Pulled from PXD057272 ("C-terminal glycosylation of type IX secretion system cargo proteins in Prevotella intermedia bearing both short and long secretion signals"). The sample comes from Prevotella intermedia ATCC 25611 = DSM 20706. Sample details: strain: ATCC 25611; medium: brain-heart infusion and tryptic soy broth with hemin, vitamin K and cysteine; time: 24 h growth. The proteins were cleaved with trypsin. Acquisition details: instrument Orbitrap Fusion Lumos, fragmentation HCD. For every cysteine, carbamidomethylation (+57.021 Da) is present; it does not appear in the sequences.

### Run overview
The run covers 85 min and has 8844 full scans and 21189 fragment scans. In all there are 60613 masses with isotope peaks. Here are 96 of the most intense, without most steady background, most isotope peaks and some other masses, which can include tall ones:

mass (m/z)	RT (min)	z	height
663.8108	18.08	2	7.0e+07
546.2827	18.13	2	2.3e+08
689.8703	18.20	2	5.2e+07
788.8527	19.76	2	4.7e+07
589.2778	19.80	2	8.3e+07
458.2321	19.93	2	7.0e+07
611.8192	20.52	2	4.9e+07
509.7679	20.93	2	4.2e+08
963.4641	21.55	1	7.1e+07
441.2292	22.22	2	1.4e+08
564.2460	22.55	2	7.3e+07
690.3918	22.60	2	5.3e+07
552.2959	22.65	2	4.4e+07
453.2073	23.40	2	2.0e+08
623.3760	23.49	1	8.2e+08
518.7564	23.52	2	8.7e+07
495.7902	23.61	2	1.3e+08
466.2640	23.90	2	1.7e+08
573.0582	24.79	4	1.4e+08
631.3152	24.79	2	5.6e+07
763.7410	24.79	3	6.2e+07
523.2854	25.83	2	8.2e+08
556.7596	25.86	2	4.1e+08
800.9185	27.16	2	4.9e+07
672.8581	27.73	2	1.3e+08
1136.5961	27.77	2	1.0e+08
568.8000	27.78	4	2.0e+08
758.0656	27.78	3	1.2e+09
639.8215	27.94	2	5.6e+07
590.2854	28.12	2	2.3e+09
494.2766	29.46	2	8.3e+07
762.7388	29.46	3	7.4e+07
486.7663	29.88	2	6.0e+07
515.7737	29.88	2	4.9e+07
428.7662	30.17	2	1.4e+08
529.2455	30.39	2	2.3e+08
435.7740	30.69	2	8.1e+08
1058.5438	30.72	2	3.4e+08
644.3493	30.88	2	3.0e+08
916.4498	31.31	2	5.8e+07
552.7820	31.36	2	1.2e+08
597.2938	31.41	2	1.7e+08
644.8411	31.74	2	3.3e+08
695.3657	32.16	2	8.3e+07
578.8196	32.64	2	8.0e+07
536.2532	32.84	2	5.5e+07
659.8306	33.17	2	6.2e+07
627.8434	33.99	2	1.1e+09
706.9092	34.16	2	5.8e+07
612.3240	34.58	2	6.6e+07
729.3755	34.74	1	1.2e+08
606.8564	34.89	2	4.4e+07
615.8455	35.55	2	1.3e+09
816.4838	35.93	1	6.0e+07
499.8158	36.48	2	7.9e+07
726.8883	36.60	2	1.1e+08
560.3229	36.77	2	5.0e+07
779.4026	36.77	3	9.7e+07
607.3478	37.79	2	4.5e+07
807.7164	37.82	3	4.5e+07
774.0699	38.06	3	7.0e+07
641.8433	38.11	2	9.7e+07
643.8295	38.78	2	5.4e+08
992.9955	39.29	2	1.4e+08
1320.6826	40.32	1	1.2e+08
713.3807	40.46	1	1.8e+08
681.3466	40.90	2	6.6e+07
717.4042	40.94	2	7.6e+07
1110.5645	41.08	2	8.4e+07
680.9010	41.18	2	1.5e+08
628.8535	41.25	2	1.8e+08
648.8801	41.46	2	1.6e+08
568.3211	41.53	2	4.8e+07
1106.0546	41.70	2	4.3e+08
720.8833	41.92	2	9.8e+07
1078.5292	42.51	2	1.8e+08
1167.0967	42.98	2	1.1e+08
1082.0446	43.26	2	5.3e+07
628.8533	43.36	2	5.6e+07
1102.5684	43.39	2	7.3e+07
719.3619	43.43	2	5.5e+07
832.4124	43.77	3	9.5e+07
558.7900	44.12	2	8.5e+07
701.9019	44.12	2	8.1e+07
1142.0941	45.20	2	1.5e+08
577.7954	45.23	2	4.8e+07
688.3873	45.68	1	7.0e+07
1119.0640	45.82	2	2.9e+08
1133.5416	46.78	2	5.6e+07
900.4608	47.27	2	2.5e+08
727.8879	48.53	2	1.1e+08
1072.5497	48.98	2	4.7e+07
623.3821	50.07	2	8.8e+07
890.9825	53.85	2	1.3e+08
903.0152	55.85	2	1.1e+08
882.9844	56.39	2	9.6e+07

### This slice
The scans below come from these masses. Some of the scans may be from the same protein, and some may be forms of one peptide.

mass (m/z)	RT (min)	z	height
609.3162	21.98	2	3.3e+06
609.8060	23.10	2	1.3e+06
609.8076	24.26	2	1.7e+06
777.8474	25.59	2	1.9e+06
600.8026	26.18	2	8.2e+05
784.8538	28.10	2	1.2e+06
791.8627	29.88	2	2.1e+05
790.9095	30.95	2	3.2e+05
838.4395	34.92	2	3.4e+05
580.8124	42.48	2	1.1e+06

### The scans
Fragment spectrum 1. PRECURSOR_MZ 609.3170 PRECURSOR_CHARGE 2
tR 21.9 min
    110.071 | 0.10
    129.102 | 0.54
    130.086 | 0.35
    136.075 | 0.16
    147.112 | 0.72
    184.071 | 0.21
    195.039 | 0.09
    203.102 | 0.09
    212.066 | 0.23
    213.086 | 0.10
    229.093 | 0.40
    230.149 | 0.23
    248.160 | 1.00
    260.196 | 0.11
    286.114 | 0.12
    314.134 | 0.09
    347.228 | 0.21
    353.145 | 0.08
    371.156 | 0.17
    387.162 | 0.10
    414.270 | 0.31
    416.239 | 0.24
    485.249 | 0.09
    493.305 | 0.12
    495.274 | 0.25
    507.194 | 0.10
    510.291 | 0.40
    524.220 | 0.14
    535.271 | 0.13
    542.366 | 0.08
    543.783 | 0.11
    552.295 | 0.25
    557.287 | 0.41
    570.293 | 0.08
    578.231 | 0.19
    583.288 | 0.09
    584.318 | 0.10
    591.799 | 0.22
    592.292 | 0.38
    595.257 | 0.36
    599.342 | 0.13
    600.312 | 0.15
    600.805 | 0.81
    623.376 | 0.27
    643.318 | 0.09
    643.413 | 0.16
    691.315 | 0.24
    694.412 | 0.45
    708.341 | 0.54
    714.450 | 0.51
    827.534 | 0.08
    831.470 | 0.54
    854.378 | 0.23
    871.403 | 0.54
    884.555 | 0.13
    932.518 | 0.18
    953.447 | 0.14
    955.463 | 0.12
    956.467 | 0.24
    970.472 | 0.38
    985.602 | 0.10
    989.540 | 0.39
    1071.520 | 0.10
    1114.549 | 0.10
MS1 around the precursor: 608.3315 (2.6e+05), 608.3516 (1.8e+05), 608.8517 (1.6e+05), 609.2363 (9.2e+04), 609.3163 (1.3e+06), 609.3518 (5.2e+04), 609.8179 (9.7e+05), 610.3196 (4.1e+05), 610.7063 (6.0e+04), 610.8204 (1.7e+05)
Interpreted peaks:
  147.112 y1 +K
  248.160 y2 +T
  347.228 y3 +V
  510.291 y4 +Y
  623.376 y5 +I
  694.412 y6 +A
  831.470 y7 +H
  416.239 y7++
  932.518 y8 +T
  989.540 y9 +G
  495.274 y9++
  552.295 y10++ +N
  229.093 b2 +NN
  286.114 b3 +G
  387.162 b4 +T
  524.220 b5 +H
  595.257 b6 +A
  708.341 b7 +I
  871.403 b8 +Y
  970.472 b9 +V
  1071.520 b10 +T
  129.102 y1-H2O
  130.086 y1-NH3
  230.149 y2-H2O
  543.783 y10-NH3++
  212.066 b2-NH3
  507.194 b5-NH3
  578.231 b6-NH3
  691.315 b7-NH3
  854.378 b8-NH3
  953.447 b9-NH3
  600.312 p-H2O++
  600.805 p-NH3++
  485.249 internal-HAIY
  110.071 imm(H)
  136.075 imm(Y)
Best match: NNGTHAIYVTK
Reliability: high, 99%
Source protein: Secretion protein (CTM59_04535, A0A2M8TN62)

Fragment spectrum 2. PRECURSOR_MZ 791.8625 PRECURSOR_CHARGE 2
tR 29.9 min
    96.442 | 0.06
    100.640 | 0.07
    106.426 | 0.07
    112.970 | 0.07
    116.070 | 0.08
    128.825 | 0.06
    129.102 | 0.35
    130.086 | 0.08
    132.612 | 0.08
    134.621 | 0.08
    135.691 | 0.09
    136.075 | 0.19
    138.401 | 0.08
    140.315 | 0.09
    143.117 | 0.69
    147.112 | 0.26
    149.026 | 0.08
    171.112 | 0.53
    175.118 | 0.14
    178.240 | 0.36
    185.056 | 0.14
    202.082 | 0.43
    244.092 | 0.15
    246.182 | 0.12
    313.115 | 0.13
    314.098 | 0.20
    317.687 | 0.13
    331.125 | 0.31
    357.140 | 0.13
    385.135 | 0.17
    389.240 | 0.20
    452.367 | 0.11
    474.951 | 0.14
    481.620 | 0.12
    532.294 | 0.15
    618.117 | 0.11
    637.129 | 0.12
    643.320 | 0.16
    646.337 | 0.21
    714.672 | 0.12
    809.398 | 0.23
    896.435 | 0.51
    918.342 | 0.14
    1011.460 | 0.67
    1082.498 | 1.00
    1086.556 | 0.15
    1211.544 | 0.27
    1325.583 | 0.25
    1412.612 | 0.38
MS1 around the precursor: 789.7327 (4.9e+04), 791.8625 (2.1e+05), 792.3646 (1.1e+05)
Interpreted peaks:
  147.112 y1 +K
  246.182 y2 +V
  389.240 y3 +E[+14.0157]
  532.294 y4 +E[+14.0157]
  646.337 y5 +N
  809.398 y6 +Y
  896.435 y7 +S
  1011.460 y8 +D
  1082.498 y9 +A
  1211.544 y10 +E
  1325.583 y11 +N
  1412.612 y12 +S
  171.112 b2 +AV
  129.102 y1-H2O
  130.086 y1-NH3
  143.117 a2
  202.082 internal-SN
  244.092 internal-NE
  313.115 internal-SNE-H2O
  331.125 internal-SNE
  136.075 imm(Y)
Best match: AVSNEADSYNE[+14.0157]E[+14.0157]VK
Reliability: fairly high, 90%
Source protein: Secretion protein (CTM59_04535, A0A2M8TN62)

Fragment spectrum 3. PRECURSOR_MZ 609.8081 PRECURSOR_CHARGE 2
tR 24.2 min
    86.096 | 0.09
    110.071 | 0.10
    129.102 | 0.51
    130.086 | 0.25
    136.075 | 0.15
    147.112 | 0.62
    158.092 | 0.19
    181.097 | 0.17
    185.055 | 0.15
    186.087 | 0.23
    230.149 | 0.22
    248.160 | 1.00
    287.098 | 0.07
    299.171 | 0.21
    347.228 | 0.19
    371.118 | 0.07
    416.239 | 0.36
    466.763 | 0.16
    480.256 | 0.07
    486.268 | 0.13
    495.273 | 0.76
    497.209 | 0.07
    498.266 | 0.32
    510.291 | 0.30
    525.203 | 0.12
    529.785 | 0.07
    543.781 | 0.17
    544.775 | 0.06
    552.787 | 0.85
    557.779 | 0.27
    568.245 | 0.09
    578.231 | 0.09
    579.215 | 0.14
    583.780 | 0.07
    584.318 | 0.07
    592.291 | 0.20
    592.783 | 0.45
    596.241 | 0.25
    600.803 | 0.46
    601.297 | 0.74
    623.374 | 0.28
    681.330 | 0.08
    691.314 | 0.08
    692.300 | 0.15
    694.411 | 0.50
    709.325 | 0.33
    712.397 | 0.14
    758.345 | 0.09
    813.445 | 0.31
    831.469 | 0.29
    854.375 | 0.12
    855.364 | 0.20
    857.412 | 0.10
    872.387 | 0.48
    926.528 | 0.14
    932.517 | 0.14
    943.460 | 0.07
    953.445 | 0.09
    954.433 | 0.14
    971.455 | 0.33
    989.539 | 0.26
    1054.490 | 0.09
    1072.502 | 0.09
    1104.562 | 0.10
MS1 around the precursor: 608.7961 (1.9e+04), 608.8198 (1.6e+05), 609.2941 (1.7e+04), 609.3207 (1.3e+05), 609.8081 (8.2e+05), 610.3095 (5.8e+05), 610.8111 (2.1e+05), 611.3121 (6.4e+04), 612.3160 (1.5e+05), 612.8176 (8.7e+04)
Compared with scan 1, this peptide measures about 0.98 Da heavier. Recurring here: that scan's y4, y5, y6, y7, y7++, y8, y9 and y9++. Moved by the same mass: that scan's b3 to 287.098, b5 to 525.203, b6 to 596.241, b7 to 709.325, b8 to 872.387.
Interpreted peaks:
  147.112 y1 +K
  248.160 y2 +T
  347.228 y3 +V
  510.291 y4 +Y
  623.374 y5 +I
  694.411 y6 +A
  831.469 y7 +H
  416.239 y7++
  932.517 y8 +T
  466.763 y8++
  989.539 y9 +G
  495.273 y9++
  1104.562 y10 +N[+0.9840]
  552.787 y10++
  287.098 b3 +NN[+0.9840]G
  525.203 b5 +TH
  596.241 b6 +A
  709.325 b7 +I
  872.387 b8 +Y
  971.455 b9 +V
  1072.502 b10 +T
  129.102 y1-H2O
  130.086 y1-NH3
  230.149 y2-H2O
  486.268 y9-H2O++
  543.781 y10-H2O++
  371.118 b4-NH3
  578.231 b6-H2O
  579.215 b6-NH3
  691.314 b7-H2O
  692.300 b7-NH3
  854.375 b8-H2O
  855.364 b8-NH3
  953.445 b9-H2O
  954.433 b9-NH3
  1054.490 b10-H2O
  497.209 a5
  568.245 a6
  681.330 a7
  943.460 a9
  600.803 p-H2O++
  601.297 p-NH3++
  86.096 imm(L/I)
  110.071 imm(H)
  136.075 imm(Y)
Best match: NN[+0.9840]GTHAIYVTK
Reliability: high, 99%
Source protein: Secretion protein (CTM59_04535, A0A2M8TN62)

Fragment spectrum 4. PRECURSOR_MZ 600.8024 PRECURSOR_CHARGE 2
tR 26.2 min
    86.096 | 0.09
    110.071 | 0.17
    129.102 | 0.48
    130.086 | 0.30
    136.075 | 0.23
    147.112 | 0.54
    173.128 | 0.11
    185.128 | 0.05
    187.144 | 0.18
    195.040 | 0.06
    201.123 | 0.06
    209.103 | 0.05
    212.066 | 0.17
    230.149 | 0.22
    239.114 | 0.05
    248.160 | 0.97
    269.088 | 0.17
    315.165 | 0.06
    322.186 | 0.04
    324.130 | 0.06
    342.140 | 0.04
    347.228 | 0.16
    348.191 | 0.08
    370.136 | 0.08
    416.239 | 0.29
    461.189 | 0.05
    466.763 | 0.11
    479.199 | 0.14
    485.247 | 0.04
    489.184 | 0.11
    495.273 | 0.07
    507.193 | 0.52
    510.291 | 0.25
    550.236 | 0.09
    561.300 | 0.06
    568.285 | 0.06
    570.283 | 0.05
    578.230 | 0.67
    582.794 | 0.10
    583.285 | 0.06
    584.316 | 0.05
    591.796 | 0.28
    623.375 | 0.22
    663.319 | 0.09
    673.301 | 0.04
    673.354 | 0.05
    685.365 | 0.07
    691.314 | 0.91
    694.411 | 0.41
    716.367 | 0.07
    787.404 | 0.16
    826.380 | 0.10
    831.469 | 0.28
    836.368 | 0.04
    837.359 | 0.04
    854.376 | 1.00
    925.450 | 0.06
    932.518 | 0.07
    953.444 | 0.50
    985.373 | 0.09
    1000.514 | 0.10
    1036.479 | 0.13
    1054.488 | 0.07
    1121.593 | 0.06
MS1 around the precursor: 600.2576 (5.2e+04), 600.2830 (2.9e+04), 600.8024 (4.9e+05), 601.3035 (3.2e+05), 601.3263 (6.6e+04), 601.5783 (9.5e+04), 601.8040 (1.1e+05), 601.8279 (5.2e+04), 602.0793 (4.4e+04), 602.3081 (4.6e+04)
Interpreted peaks:
  147.112 y1 +K
  248.160 y2 +T
  347.228 y3 +V
  510.291 y4 +Y
  623.375 y5 +I
  694.411 y6 +A
  831.469 y7 +H
  416.239 y7++
  932.518 y8 +T
  466.763 y8++
  495.273 y9++ +G
  212.066 b2 +N[-17.0265]N
  269.088 b3 +G
  370.136 b4 +T
  507.193 b5 +H
  578.230 b6 +A
  691.314 b7 +I
  854.376 b8 +Y
  953.444 b9 +V
  1054.488 b10 +T
  129.102 y1-H2O
  130.086 y1-NH3
  230.149 y2-H2O
  195.040 b2-NH3
  489.184 b5-H2O
  673.301 b7-H2O
  836.368 b8-H2O
  1036.479 b10-H2O
  342.140 a4
  479.199 a5
  550.236 a6
  663.319 a7
  826.380 a8
  925.450 a9
  591.796 p-H2O++
  173.128 internal-VT-CO
  185.128 internal-AI
  201.123 internal-VT
  209.103 internal-HA
  239.114 internal-TH
  322.186 internal-HAI
  348.191 internal-AIY
  485.247 internal-HAIY
  86.096 imm(L/I)
  110.071 imm(H)
  136.075 imm(Y)
Best match: N[-17.0265]NGTHAIYVTK
Reliability: very low, 35%
Close rivals: NN[-17.0265]GTHAIYVTK, very low, 35%
Same sequence; the site is what is uncertain.
Source protein: Secretion protein (CTM59_04535, A0A2M8TN62), if the peptide is right

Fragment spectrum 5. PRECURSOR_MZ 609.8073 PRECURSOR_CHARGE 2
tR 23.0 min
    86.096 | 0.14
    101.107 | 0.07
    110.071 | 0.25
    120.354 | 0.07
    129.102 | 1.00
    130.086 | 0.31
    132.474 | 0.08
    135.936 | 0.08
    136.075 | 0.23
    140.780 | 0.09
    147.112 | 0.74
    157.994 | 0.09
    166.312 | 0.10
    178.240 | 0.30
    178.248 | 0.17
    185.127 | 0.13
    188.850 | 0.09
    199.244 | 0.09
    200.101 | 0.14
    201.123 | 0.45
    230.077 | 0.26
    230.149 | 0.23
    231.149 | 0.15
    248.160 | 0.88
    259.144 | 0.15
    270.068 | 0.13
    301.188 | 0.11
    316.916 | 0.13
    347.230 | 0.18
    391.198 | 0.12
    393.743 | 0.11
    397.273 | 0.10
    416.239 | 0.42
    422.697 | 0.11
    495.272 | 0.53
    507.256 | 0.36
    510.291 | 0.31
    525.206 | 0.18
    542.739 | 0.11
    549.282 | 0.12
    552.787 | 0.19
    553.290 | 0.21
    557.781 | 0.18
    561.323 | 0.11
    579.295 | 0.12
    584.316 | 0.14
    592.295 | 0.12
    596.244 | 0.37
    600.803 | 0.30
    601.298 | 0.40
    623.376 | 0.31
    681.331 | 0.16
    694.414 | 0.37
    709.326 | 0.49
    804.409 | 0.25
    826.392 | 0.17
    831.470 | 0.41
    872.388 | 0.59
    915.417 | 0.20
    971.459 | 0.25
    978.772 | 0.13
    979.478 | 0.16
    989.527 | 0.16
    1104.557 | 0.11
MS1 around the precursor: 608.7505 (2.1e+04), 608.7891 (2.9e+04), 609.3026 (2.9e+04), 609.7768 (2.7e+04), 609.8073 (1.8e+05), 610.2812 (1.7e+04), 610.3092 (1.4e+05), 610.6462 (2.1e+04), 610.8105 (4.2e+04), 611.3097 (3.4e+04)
Same precursor as scan 3. Recurring here: that scan's y4, y5, y6, y7, y7++, y9++, y10 and y10++.
Interpreted peaks:
  147.112 y1 +K
  248.160 y2 +T
  347.230 y3 +V
  510.291 y4 +Y
  623.376 y5 +I
  694.414 y6 +A
  831.470 y7 +H
  416.239 y7++
  495.272 y9++ +GT
  1104.557 y10 +N[+0.9840]
  552.787 y10++
  230.077 b2 +NN[+0.9840]
  525.206 b5 +GTH
  596.244 b6 +A
  709.326 b7 +I
  872.388 b8 +Y
  971.459 b9 +V
  129.102 y1-H2O
  130.086 y1-NH3
  230.149 y2-H2O
  270.068 b3-NH3
  681.331 a7
  600.803 p-H2O++
  601.298 p-NH3++
  185.127 internal-AI
  201.123 internal-VT
  86.096 imm(L/I)
  101.107 imm(K)
  110.071 imm(H)
  136.075 imm(Y)
  553.290 y10++ 13C
Best match: NN[+0.9840]GTHAIYVTK
Reliability: high, 98%
Source protein: Secretion protein (CTM59_04535, A0A2M8TN62)

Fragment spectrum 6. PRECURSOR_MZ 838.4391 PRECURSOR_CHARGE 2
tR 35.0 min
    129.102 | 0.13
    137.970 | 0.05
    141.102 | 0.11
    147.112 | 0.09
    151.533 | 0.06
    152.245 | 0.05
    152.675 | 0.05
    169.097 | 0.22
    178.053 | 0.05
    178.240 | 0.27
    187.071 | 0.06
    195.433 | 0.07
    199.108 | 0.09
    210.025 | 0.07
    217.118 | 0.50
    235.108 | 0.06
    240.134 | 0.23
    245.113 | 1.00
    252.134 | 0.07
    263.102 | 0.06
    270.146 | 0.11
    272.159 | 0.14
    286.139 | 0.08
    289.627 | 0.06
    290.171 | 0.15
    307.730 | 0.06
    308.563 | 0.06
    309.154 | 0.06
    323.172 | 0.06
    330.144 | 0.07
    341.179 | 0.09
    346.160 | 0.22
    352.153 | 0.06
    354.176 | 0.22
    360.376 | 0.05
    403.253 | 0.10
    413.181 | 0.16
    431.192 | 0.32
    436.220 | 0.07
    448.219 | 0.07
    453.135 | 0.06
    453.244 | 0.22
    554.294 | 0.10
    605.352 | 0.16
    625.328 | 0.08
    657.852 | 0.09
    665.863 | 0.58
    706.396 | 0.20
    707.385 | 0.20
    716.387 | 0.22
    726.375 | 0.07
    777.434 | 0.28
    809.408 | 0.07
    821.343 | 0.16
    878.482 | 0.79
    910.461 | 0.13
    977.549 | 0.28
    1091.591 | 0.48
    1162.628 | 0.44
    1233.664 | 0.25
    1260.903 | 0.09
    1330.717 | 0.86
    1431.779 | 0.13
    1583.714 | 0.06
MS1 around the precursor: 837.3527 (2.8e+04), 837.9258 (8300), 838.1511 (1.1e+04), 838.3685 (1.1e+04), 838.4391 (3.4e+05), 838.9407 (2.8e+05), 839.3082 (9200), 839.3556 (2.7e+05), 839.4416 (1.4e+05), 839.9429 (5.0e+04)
Interpreted peaks:
  147.112 y1 +K
  290.171 y2 +E[+14.0157]
  403.253 y3 +I
  605.352 y5 +TT
  706.396 y6 +T
  777.434 y7 +A
  878.482 y8 +T
  977.549 y9 +V
  1091.591 y10 +N
  1162.628 y11 +A
  1233.664 y12 +A
  1330.717 y13 +P
  665.863 y13++
  716.387 y14++ +T
  245.113 b2 +TE[+14.0157]
  346.160 b3 +T
  129.102 y1-H2O
  272.159 y2-H2O
  707.385 y14-H2O++
  217.118 a2
  141.102 internal-PA-CO
  169.097 internal-PA
  199.108 internal-TP
  240.134 internal-PAA
  252.134 internal-TPA-H2O
  270.146 internal-TPA
  341.179 internal-TPAA
  354.176 internal-PAAN
  453.244 internal-PAANV
  554.294 internal-PAANVT
Best match: TE[+14.0157]TPAANVTATTTIE[+14.0157]K
Reliability: fairly high, 90%
Source protein: Secretion protein (CTM59_04535, A0A2M8TN62)

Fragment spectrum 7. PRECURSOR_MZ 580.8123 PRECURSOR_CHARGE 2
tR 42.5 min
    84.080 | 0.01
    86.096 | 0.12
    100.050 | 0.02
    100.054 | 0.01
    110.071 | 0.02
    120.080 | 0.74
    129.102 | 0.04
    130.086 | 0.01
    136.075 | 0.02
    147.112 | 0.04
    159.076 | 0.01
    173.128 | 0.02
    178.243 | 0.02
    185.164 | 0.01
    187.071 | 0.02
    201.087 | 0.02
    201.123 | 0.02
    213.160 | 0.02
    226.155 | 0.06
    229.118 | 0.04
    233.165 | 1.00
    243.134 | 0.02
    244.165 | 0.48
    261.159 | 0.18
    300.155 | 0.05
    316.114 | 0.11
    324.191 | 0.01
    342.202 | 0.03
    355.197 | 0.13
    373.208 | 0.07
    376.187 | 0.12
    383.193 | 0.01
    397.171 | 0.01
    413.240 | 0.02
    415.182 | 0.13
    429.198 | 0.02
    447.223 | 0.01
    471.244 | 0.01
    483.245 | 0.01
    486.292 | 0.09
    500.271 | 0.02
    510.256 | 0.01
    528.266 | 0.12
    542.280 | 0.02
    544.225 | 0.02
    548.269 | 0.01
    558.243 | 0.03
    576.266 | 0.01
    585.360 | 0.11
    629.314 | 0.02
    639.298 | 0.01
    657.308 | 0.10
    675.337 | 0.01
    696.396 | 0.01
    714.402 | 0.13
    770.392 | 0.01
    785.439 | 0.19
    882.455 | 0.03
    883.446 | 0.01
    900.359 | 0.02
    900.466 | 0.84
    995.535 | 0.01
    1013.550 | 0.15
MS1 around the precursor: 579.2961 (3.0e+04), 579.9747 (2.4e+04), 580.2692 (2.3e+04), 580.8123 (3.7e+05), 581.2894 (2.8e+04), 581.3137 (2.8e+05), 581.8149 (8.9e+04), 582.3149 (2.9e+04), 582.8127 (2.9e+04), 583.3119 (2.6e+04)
Interpreted peaks:
  147.112 y1 +K
  244.165 y2 +P
  373.208 y3 +E
  486.292 y4 +L
  585.360 y5 +V
  714.402 y6 +E
  785.439 y7 +A
  900.466 y8 +D
  1013.550 y9 +L
  261.159 b2 +FL
  376.187 b3 +D
  447.223 b4 +A
  576.266 b5 +E
  675.337 b6 +V
  129.102 y1-H2O
  130.086 y1-NH3
  226.155 y2-H2O
  355.197 y3-H2O
  696.396 y6-H2O
  882.455 y8-H2O
  883.446 y8-NH3
  995.535 y9-H2O
  233.165 a2
  548.269 a5
  159.076 internal-DA-CO
  185.164 internal-VL-CO
  187.071 internal-DA
  201.087 internal-AE
  201.123 internal-LD-CO
  213.160 internal-VL
  229.118 internal-LD
  243.134 internal-LE
  300.155 internal-LDA
  316.114 internal-DAE
  324.191 internal-EVL-H2O
  342.202 internal-EVL
  413.240 internal-AEVL
  415.182 internal-DAEV
  429.198 internal-LDAE
  471.244 internal-EVLE
  84.080 imm(K-NH3)
  86.096 imm(L/I)
  120.080 imm(F)
Best match: FLDAEVLEPK
Reliability: high, 99%
Source protein: Secretion protein (CTM59_04535, A0A2M8TN62)

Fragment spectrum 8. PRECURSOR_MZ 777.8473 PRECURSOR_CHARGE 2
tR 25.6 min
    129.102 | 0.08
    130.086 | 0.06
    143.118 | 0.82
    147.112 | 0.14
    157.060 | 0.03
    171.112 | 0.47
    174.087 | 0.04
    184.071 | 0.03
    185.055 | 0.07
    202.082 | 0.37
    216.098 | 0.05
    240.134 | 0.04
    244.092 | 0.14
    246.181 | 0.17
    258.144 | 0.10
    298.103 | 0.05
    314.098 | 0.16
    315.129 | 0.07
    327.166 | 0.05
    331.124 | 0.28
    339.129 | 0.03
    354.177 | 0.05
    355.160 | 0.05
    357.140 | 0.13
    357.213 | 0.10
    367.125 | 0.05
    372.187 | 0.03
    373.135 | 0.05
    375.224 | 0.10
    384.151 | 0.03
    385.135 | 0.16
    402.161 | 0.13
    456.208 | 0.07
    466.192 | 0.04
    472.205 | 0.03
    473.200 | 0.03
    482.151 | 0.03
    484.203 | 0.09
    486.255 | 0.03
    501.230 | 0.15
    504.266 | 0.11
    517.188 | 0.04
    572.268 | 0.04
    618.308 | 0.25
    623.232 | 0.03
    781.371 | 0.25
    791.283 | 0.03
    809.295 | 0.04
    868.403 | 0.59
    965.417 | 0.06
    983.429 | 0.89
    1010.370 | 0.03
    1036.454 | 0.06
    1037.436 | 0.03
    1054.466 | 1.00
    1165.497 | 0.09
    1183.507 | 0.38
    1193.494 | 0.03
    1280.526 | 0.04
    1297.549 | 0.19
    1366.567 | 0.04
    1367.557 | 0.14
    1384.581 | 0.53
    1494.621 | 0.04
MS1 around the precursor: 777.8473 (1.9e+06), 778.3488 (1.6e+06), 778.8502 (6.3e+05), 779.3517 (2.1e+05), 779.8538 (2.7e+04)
Against scan 2, the neutral mass is about 28.03 Da lighter. The peaks in common include that scan's b2, y1 and y2. Shifted by that mass: that scan's y4 to 504.266, y5 to 618.308, y6 to 781.371, y7 to 868.403, y8 to 983.429.
Interpreted peaks:
  147.112 y1 +K
  246.181 y2 +V
  375.224 y3 +E
  504.266 y4 +E
  618.308 y5 +N
  781.371 y6 +Y
  868.403 y7 +S
  983.429 y8 +D
  1054.466 y9 +A
  1183.507 y10 +E
  1297.549 y11 +N
  1384.581 y12 +S
  171.112 b2 +AV
  258.144 b3 +S
  372.187 b4 +N
  501.230 b5 +E
  572.268 b6 +A
  129.102 y1-H2O
  130.086 y1-NH3
  357.213 y3-H2O
  486.255 y4-H2O
  965.417 y8-H2O
  1036.454 y9-H2O
  1037.436 y9-NH3
  1165.497 y10-H2O
  1280.526 y11-NH3
  1366.567 y12-H2O
  1367.557 y12-NH3
  240.134 b3-H2O
  354.177 b4-H2O
  355.160 b4-NH3
  484.203 b5-NH3
  143.118 a2
  174.087 internal-SN-CO
  184.071 internal-SN-H2O
  202.082 internal-SN
  216.098 internal-NE-CO
  244.092 internal-NE
  315.129 internal-NEA
  331.124 internal-SNE
  373.135 internal-NEE
  402.161 internal-SNEA
  472.205 internal-NEEV
Best match: AVSNEADSYNEEVK
Reliability: high, 99%
Source protein: Secretion protein (CTM59_04535, A0A2M8TN62)

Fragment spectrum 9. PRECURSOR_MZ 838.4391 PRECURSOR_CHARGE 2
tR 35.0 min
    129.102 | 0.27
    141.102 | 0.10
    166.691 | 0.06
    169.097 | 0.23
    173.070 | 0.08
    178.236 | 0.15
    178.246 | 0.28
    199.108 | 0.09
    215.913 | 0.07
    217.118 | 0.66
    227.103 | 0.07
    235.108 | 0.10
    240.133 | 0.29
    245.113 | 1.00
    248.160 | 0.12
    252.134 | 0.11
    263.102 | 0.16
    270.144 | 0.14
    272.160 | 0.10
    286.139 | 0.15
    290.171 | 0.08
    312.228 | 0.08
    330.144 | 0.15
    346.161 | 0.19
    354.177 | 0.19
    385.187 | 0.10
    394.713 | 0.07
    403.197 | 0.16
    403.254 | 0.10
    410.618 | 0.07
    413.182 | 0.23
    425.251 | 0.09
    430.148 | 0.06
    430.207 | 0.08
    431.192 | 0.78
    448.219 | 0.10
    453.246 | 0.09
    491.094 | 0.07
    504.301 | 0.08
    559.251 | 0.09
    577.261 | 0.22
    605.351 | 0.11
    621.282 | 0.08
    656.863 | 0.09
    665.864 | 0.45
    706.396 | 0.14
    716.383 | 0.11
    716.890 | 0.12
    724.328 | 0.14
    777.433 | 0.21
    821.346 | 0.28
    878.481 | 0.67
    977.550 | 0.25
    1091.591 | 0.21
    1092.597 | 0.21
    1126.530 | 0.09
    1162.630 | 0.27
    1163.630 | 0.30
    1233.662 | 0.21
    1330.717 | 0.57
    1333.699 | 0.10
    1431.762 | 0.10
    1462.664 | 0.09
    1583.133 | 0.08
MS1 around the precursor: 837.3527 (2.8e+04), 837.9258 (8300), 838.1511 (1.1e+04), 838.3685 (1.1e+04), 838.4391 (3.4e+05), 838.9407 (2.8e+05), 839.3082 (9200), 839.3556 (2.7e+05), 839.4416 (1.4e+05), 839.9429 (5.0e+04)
The same precursor as scan 6 and at about the same time. Recurring here: that scan's y8, y9, y10, y11, y12, y13, y13++ and y14++.
Interpreted peaks:
  290.171 y2 +E[+14.0157]K
  403.254 y3 +I
  504.301 y4 +T
  605.351 y5 +T
  706.396 y6 +T
  777.433 y7 +A
  878.481 y8 +T
  977.550 y9 +V
  1091.591 y10 +N
  1162.630 y11 +A
  1233.662 y12 +A
  1330.717 y13 +P
  665.864 y13++
  1431.762 y14 +T
  716.383 y14++
  245.113 b2 +TE[+14.0157]
  346.161 b3 +T
  129.102 y1-H2O
  272.160 y2-H2O
  656.863 y13-H2O++
  227.103 b2-H2O
  217.118 a2
  141.102 internal-PA-CO
  169.097 internal-PA
  199.108 internal-TP
  240.133 internal-PAA
  252.134 internal-TPA-H2O
  270.144 internal-TPA
  354.177 internal-PAAN
  453.246 internal-PAANV
  716.890 y14++ 13C
  1092.597 y10 13C
  1163.630 y11 13C
Best match: TE[+14.0157]TPAANVTATTTIE[+14.0157]K
Reliability: fairly high, 90%
Source protein: Secretion protein (CTM59_04535, A0A2M8TN62)

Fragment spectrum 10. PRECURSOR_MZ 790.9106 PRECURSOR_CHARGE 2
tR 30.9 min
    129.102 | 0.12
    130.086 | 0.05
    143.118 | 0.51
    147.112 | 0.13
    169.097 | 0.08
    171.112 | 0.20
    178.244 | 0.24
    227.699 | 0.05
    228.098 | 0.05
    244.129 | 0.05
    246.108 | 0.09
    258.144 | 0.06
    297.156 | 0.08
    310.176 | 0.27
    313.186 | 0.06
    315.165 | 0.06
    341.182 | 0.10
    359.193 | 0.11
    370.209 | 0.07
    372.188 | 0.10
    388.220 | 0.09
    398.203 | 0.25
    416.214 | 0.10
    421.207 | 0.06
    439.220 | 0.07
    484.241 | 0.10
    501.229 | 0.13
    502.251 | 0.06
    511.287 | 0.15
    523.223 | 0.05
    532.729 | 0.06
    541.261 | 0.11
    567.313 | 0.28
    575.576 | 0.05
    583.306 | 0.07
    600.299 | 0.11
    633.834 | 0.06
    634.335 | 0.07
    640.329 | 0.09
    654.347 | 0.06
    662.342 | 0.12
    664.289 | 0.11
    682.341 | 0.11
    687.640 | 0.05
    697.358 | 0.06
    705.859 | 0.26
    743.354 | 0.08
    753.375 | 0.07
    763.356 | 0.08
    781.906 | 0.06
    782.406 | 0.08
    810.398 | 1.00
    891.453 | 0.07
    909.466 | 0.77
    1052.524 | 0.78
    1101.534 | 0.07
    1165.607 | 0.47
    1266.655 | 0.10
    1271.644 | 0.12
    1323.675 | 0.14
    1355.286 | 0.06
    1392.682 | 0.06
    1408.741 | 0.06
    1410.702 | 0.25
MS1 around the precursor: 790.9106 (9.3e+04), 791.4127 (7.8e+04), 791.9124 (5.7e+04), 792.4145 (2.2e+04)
Interpreted peaks:
  147.112 y1 +K
  310.176 y2 +Y
  439.220 y3 +E
  567.313 y4 +K
  682.341 y5 +D
  753.375 y6 +A
  810.398 y7 +G
  909.466 y8 +V
  1052.524 y9 +E[+14.0157]
  1165.607 y10 +L
  583.306 y10++
  1266.655 y11 +T
  633.834 y11++
  1323.675 y12 +G
  662.342 y12++
  1410.702 y13 +S
  705.859 y13++
  171.112 b2 +GI
  258.144 b3 +S
  315.165 b4 +G
  416.214 b5 +T
  1271.644 b13
  129.102 y1-H2O
  130.086 y1-NH3
  421.207 y3-H2O
  891.453 y8-H2O
  297.156 b4-H2O
  398.203 b5-H2O
  511.287 b6-H2O
  654.347 b7-H2O
  143.118 a2
  388.220 a5
  781.906 p-H2O++
  228.098 internal-SGT-H2O
  244.129 internal-DK
  246.108 internal-SGT
  359.193 internal-ISGT
  372.188 internal-GADK
  634.335 y11++ 13C
  782.406 p-H2O++ 13C
Best match: GISGTLE[+14.0157]VGADKEYK
Reliability: fairly high, 90%
Source protein: Secretion protein (CTM59_04535, A0A2M8TN62)

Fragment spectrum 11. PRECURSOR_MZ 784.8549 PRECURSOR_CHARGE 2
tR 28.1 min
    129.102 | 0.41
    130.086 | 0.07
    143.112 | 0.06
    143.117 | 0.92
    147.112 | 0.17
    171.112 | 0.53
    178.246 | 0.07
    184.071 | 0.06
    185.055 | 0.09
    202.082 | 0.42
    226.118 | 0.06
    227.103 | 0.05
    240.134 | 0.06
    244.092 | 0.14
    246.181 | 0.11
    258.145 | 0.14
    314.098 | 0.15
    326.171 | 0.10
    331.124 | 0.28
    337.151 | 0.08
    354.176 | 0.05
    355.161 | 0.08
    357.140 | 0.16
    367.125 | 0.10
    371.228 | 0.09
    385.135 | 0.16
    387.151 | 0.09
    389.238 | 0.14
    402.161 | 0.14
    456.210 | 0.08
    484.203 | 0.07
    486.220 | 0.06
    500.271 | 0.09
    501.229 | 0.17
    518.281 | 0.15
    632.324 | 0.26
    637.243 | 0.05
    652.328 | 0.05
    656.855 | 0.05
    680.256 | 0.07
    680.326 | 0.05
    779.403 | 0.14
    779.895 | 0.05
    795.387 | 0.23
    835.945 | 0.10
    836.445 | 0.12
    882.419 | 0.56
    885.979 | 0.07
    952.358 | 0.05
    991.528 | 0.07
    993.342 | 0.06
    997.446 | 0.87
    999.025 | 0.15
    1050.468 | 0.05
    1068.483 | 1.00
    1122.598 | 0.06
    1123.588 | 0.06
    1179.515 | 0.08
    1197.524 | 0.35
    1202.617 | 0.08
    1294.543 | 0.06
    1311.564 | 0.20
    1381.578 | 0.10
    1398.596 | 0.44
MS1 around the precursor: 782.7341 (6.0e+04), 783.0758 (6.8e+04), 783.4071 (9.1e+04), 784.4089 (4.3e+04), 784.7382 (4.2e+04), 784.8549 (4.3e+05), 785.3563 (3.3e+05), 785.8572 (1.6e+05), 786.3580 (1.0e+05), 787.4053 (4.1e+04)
Against scan 2, this peptide measures about 14.02 Da lighter. The peaks in common include scan 2's b2, y1, y2 and y3. Moved by the same mass: that scan's y4 to 518.281, y5 to 632.324, y6 to 795.387, y7 to 882.419, y8 to 997.446.
Interpreted peaks:
  147.112 y1 +K
  246.181 y2 +V
  389.238 y3 +E[+14.0157]
  518.281 y4 +E
  632.324 y5 +N
  795.387 y6 +Y
  882.419 y7 +S
  997.446 y8 +D
  1068.483 y9 +A
  1197.524 y10 +E
  1311.564 y11 +N
  1398.596 y12 +S
  171.112 b2 +AV
  258.145 b3 +S
  501.229 b5 +NE
  129.102 y1-H2O
  130.086 y1-NH3
  371.228 y3-H2O
  500.271 y4-H2O
  1050.468 y9-H2O
  1179.515 y10-H2O
  1294.543 y11-NH3
  1381.578 y12-NH3
  240.134 b3-H2O
  354.176 b4-H2O
  355.161 b4-NH3
  484.203 b5-NH3
  143.117 a2
  184.071 internal-SN-H2O
  202.082 internal-SN
  244.092 internal-NE
  331.124 internal-SNE
  387.151 internal-NEE[+14.0157]
  402.161 internal-SNEA
  486.220 internal-NEE[+14.0157]V
Best match: AVSNEADSYNEE[+14.0157]VK
Reliability: fairly high, 90%
Source protein: Secretion protein (CTM59_04535, A0A2M8TN62)

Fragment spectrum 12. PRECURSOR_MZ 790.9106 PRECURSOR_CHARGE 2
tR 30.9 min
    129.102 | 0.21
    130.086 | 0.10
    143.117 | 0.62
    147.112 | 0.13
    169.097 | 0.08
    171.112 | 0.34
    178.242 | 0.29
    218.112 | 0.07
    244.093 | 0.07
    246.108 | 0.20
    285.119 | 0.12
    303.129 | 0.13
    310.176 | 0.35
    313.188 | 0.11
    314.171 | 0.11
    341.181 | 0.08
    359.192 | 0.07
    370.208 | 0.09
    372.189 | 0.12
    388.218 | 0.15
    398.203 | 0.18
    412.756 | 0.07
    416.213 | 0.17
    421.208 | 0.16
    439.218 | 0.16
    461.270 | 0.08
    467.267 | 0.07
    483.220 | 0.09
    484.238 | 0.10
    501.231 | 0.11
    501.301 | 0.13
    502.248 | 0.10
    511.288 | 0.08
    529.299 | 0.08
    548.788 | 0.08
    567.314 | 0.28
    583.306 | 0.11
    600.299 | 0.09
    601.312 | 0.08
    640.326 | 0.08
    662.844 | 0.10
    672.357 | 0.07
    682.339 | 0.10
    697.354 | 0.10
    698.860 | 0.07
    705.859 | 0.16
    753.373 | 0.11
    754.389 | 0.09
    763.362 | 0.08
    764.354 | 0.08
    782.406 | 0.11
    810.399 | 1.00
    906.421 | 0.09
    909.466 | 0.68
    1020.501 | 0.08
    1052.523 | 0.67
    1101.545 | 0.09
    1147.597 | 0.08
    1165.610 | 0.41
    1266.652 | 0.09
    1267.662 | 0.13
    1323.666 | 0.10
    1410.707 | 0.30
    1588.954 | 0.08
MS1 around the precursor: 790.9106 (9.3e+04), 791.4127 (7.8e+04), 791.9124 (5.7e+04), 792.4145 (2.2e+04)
Same precursor as scan 10 and at about the same time. Recurring here: that scan's y8, y9, y10, y10++, y11, y12, y13 and y13++.
Interpreted peaks:
  147.112 y1 +K
  310.176 y2 +Y
  439.218 y3 +E
  567.314 y4 +K
  682.339 y5 +D
  753.373 y6 +A
  810.399 y7 +G
  909.466 y8 +V
  1052.523 y9 +E[+14.0157]
  1165.610 y10 +L
  583.306 y10++
  1266.652 y11 +T
  1323.666 y12 +G
  1410.707 y13 +S
  705.859 y13++
  171.112 b2 +GI
  416.213 b5 +SGT
  529.299 b6 +L
  672.357 b7 +E[+14.0157]
  129.102 y1-H2O
  130.086 y1-NH3
  421.208 y3-H2O
  1147.597 y10-H2O
  398.203 b5-H2O
  511.288 b6-H2O
  143.117 a2
  388.218 a5
  501.301 a6
  782.406 p-NH3++
  244.093 internal-GAD
  246.108 internal-SGT
  359.192 internal-ISGT
  372.189 internal-GADK
  1267.662 y11 13C
Best match: GISGTLE[+14.0157]VGADKEYK
Reliability: fairly high, 90%
Source protein: Secretion protein (CTM59_04535, A0A2M8TN62)

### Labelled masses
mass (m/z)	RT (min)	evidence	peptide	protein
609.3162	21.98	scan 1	NNGTHAIYVTK	Secretion protein (A0A2M8TN62)
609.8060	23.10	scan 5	NN[+0.9840]GTHAIYVTK	Secretion protein (A0A2M8TN62)
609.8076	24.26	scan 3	NN[+0.9840]GTHAIYVTK	Secretion protein (A0A2M8TN62)
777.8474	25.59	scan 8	AVSNEADSYNEEVK	Secretion protein (A0A2M8TN62)
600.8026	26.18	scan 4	N[-17.0265]NGTHAIYVTK (only a guess)	Secretion protein (A0A2M8TN62), if the peptide is right
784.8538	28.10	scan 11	AVSNEADSYNEE[+14.0157]VK	Secretion protein (A0A2M8TN62)
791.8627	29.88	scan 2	AVSNEADSYNE[+14.0157]E[+14.0157]VK	Secretion protein (A0A2M8TN62)
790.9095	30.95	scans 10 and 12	GISGTLE[+14.0157]VGADKEYK	Secretion protein (A0A2M8TN62)
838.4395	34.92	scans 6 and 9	TE[+14.0157]TPAANVTATTTIE[+14.0157]K	Secretion protein (A0A2M8TN62)
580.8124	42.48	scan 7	FLDAEVLEPK	Secretion protein (A0A2M8TN62)

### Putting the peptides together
- Scans 1, 2, 3, 5, 6, 7, 8, 9, 10, 11 and 12: 5 peptides of Secretion protein (CTM59_04535, A0A2M8TN62). These scans cover residues 854-884, 1075-1085 and 1262-1285 of its 1891 residues. Scan 4 may belong here too.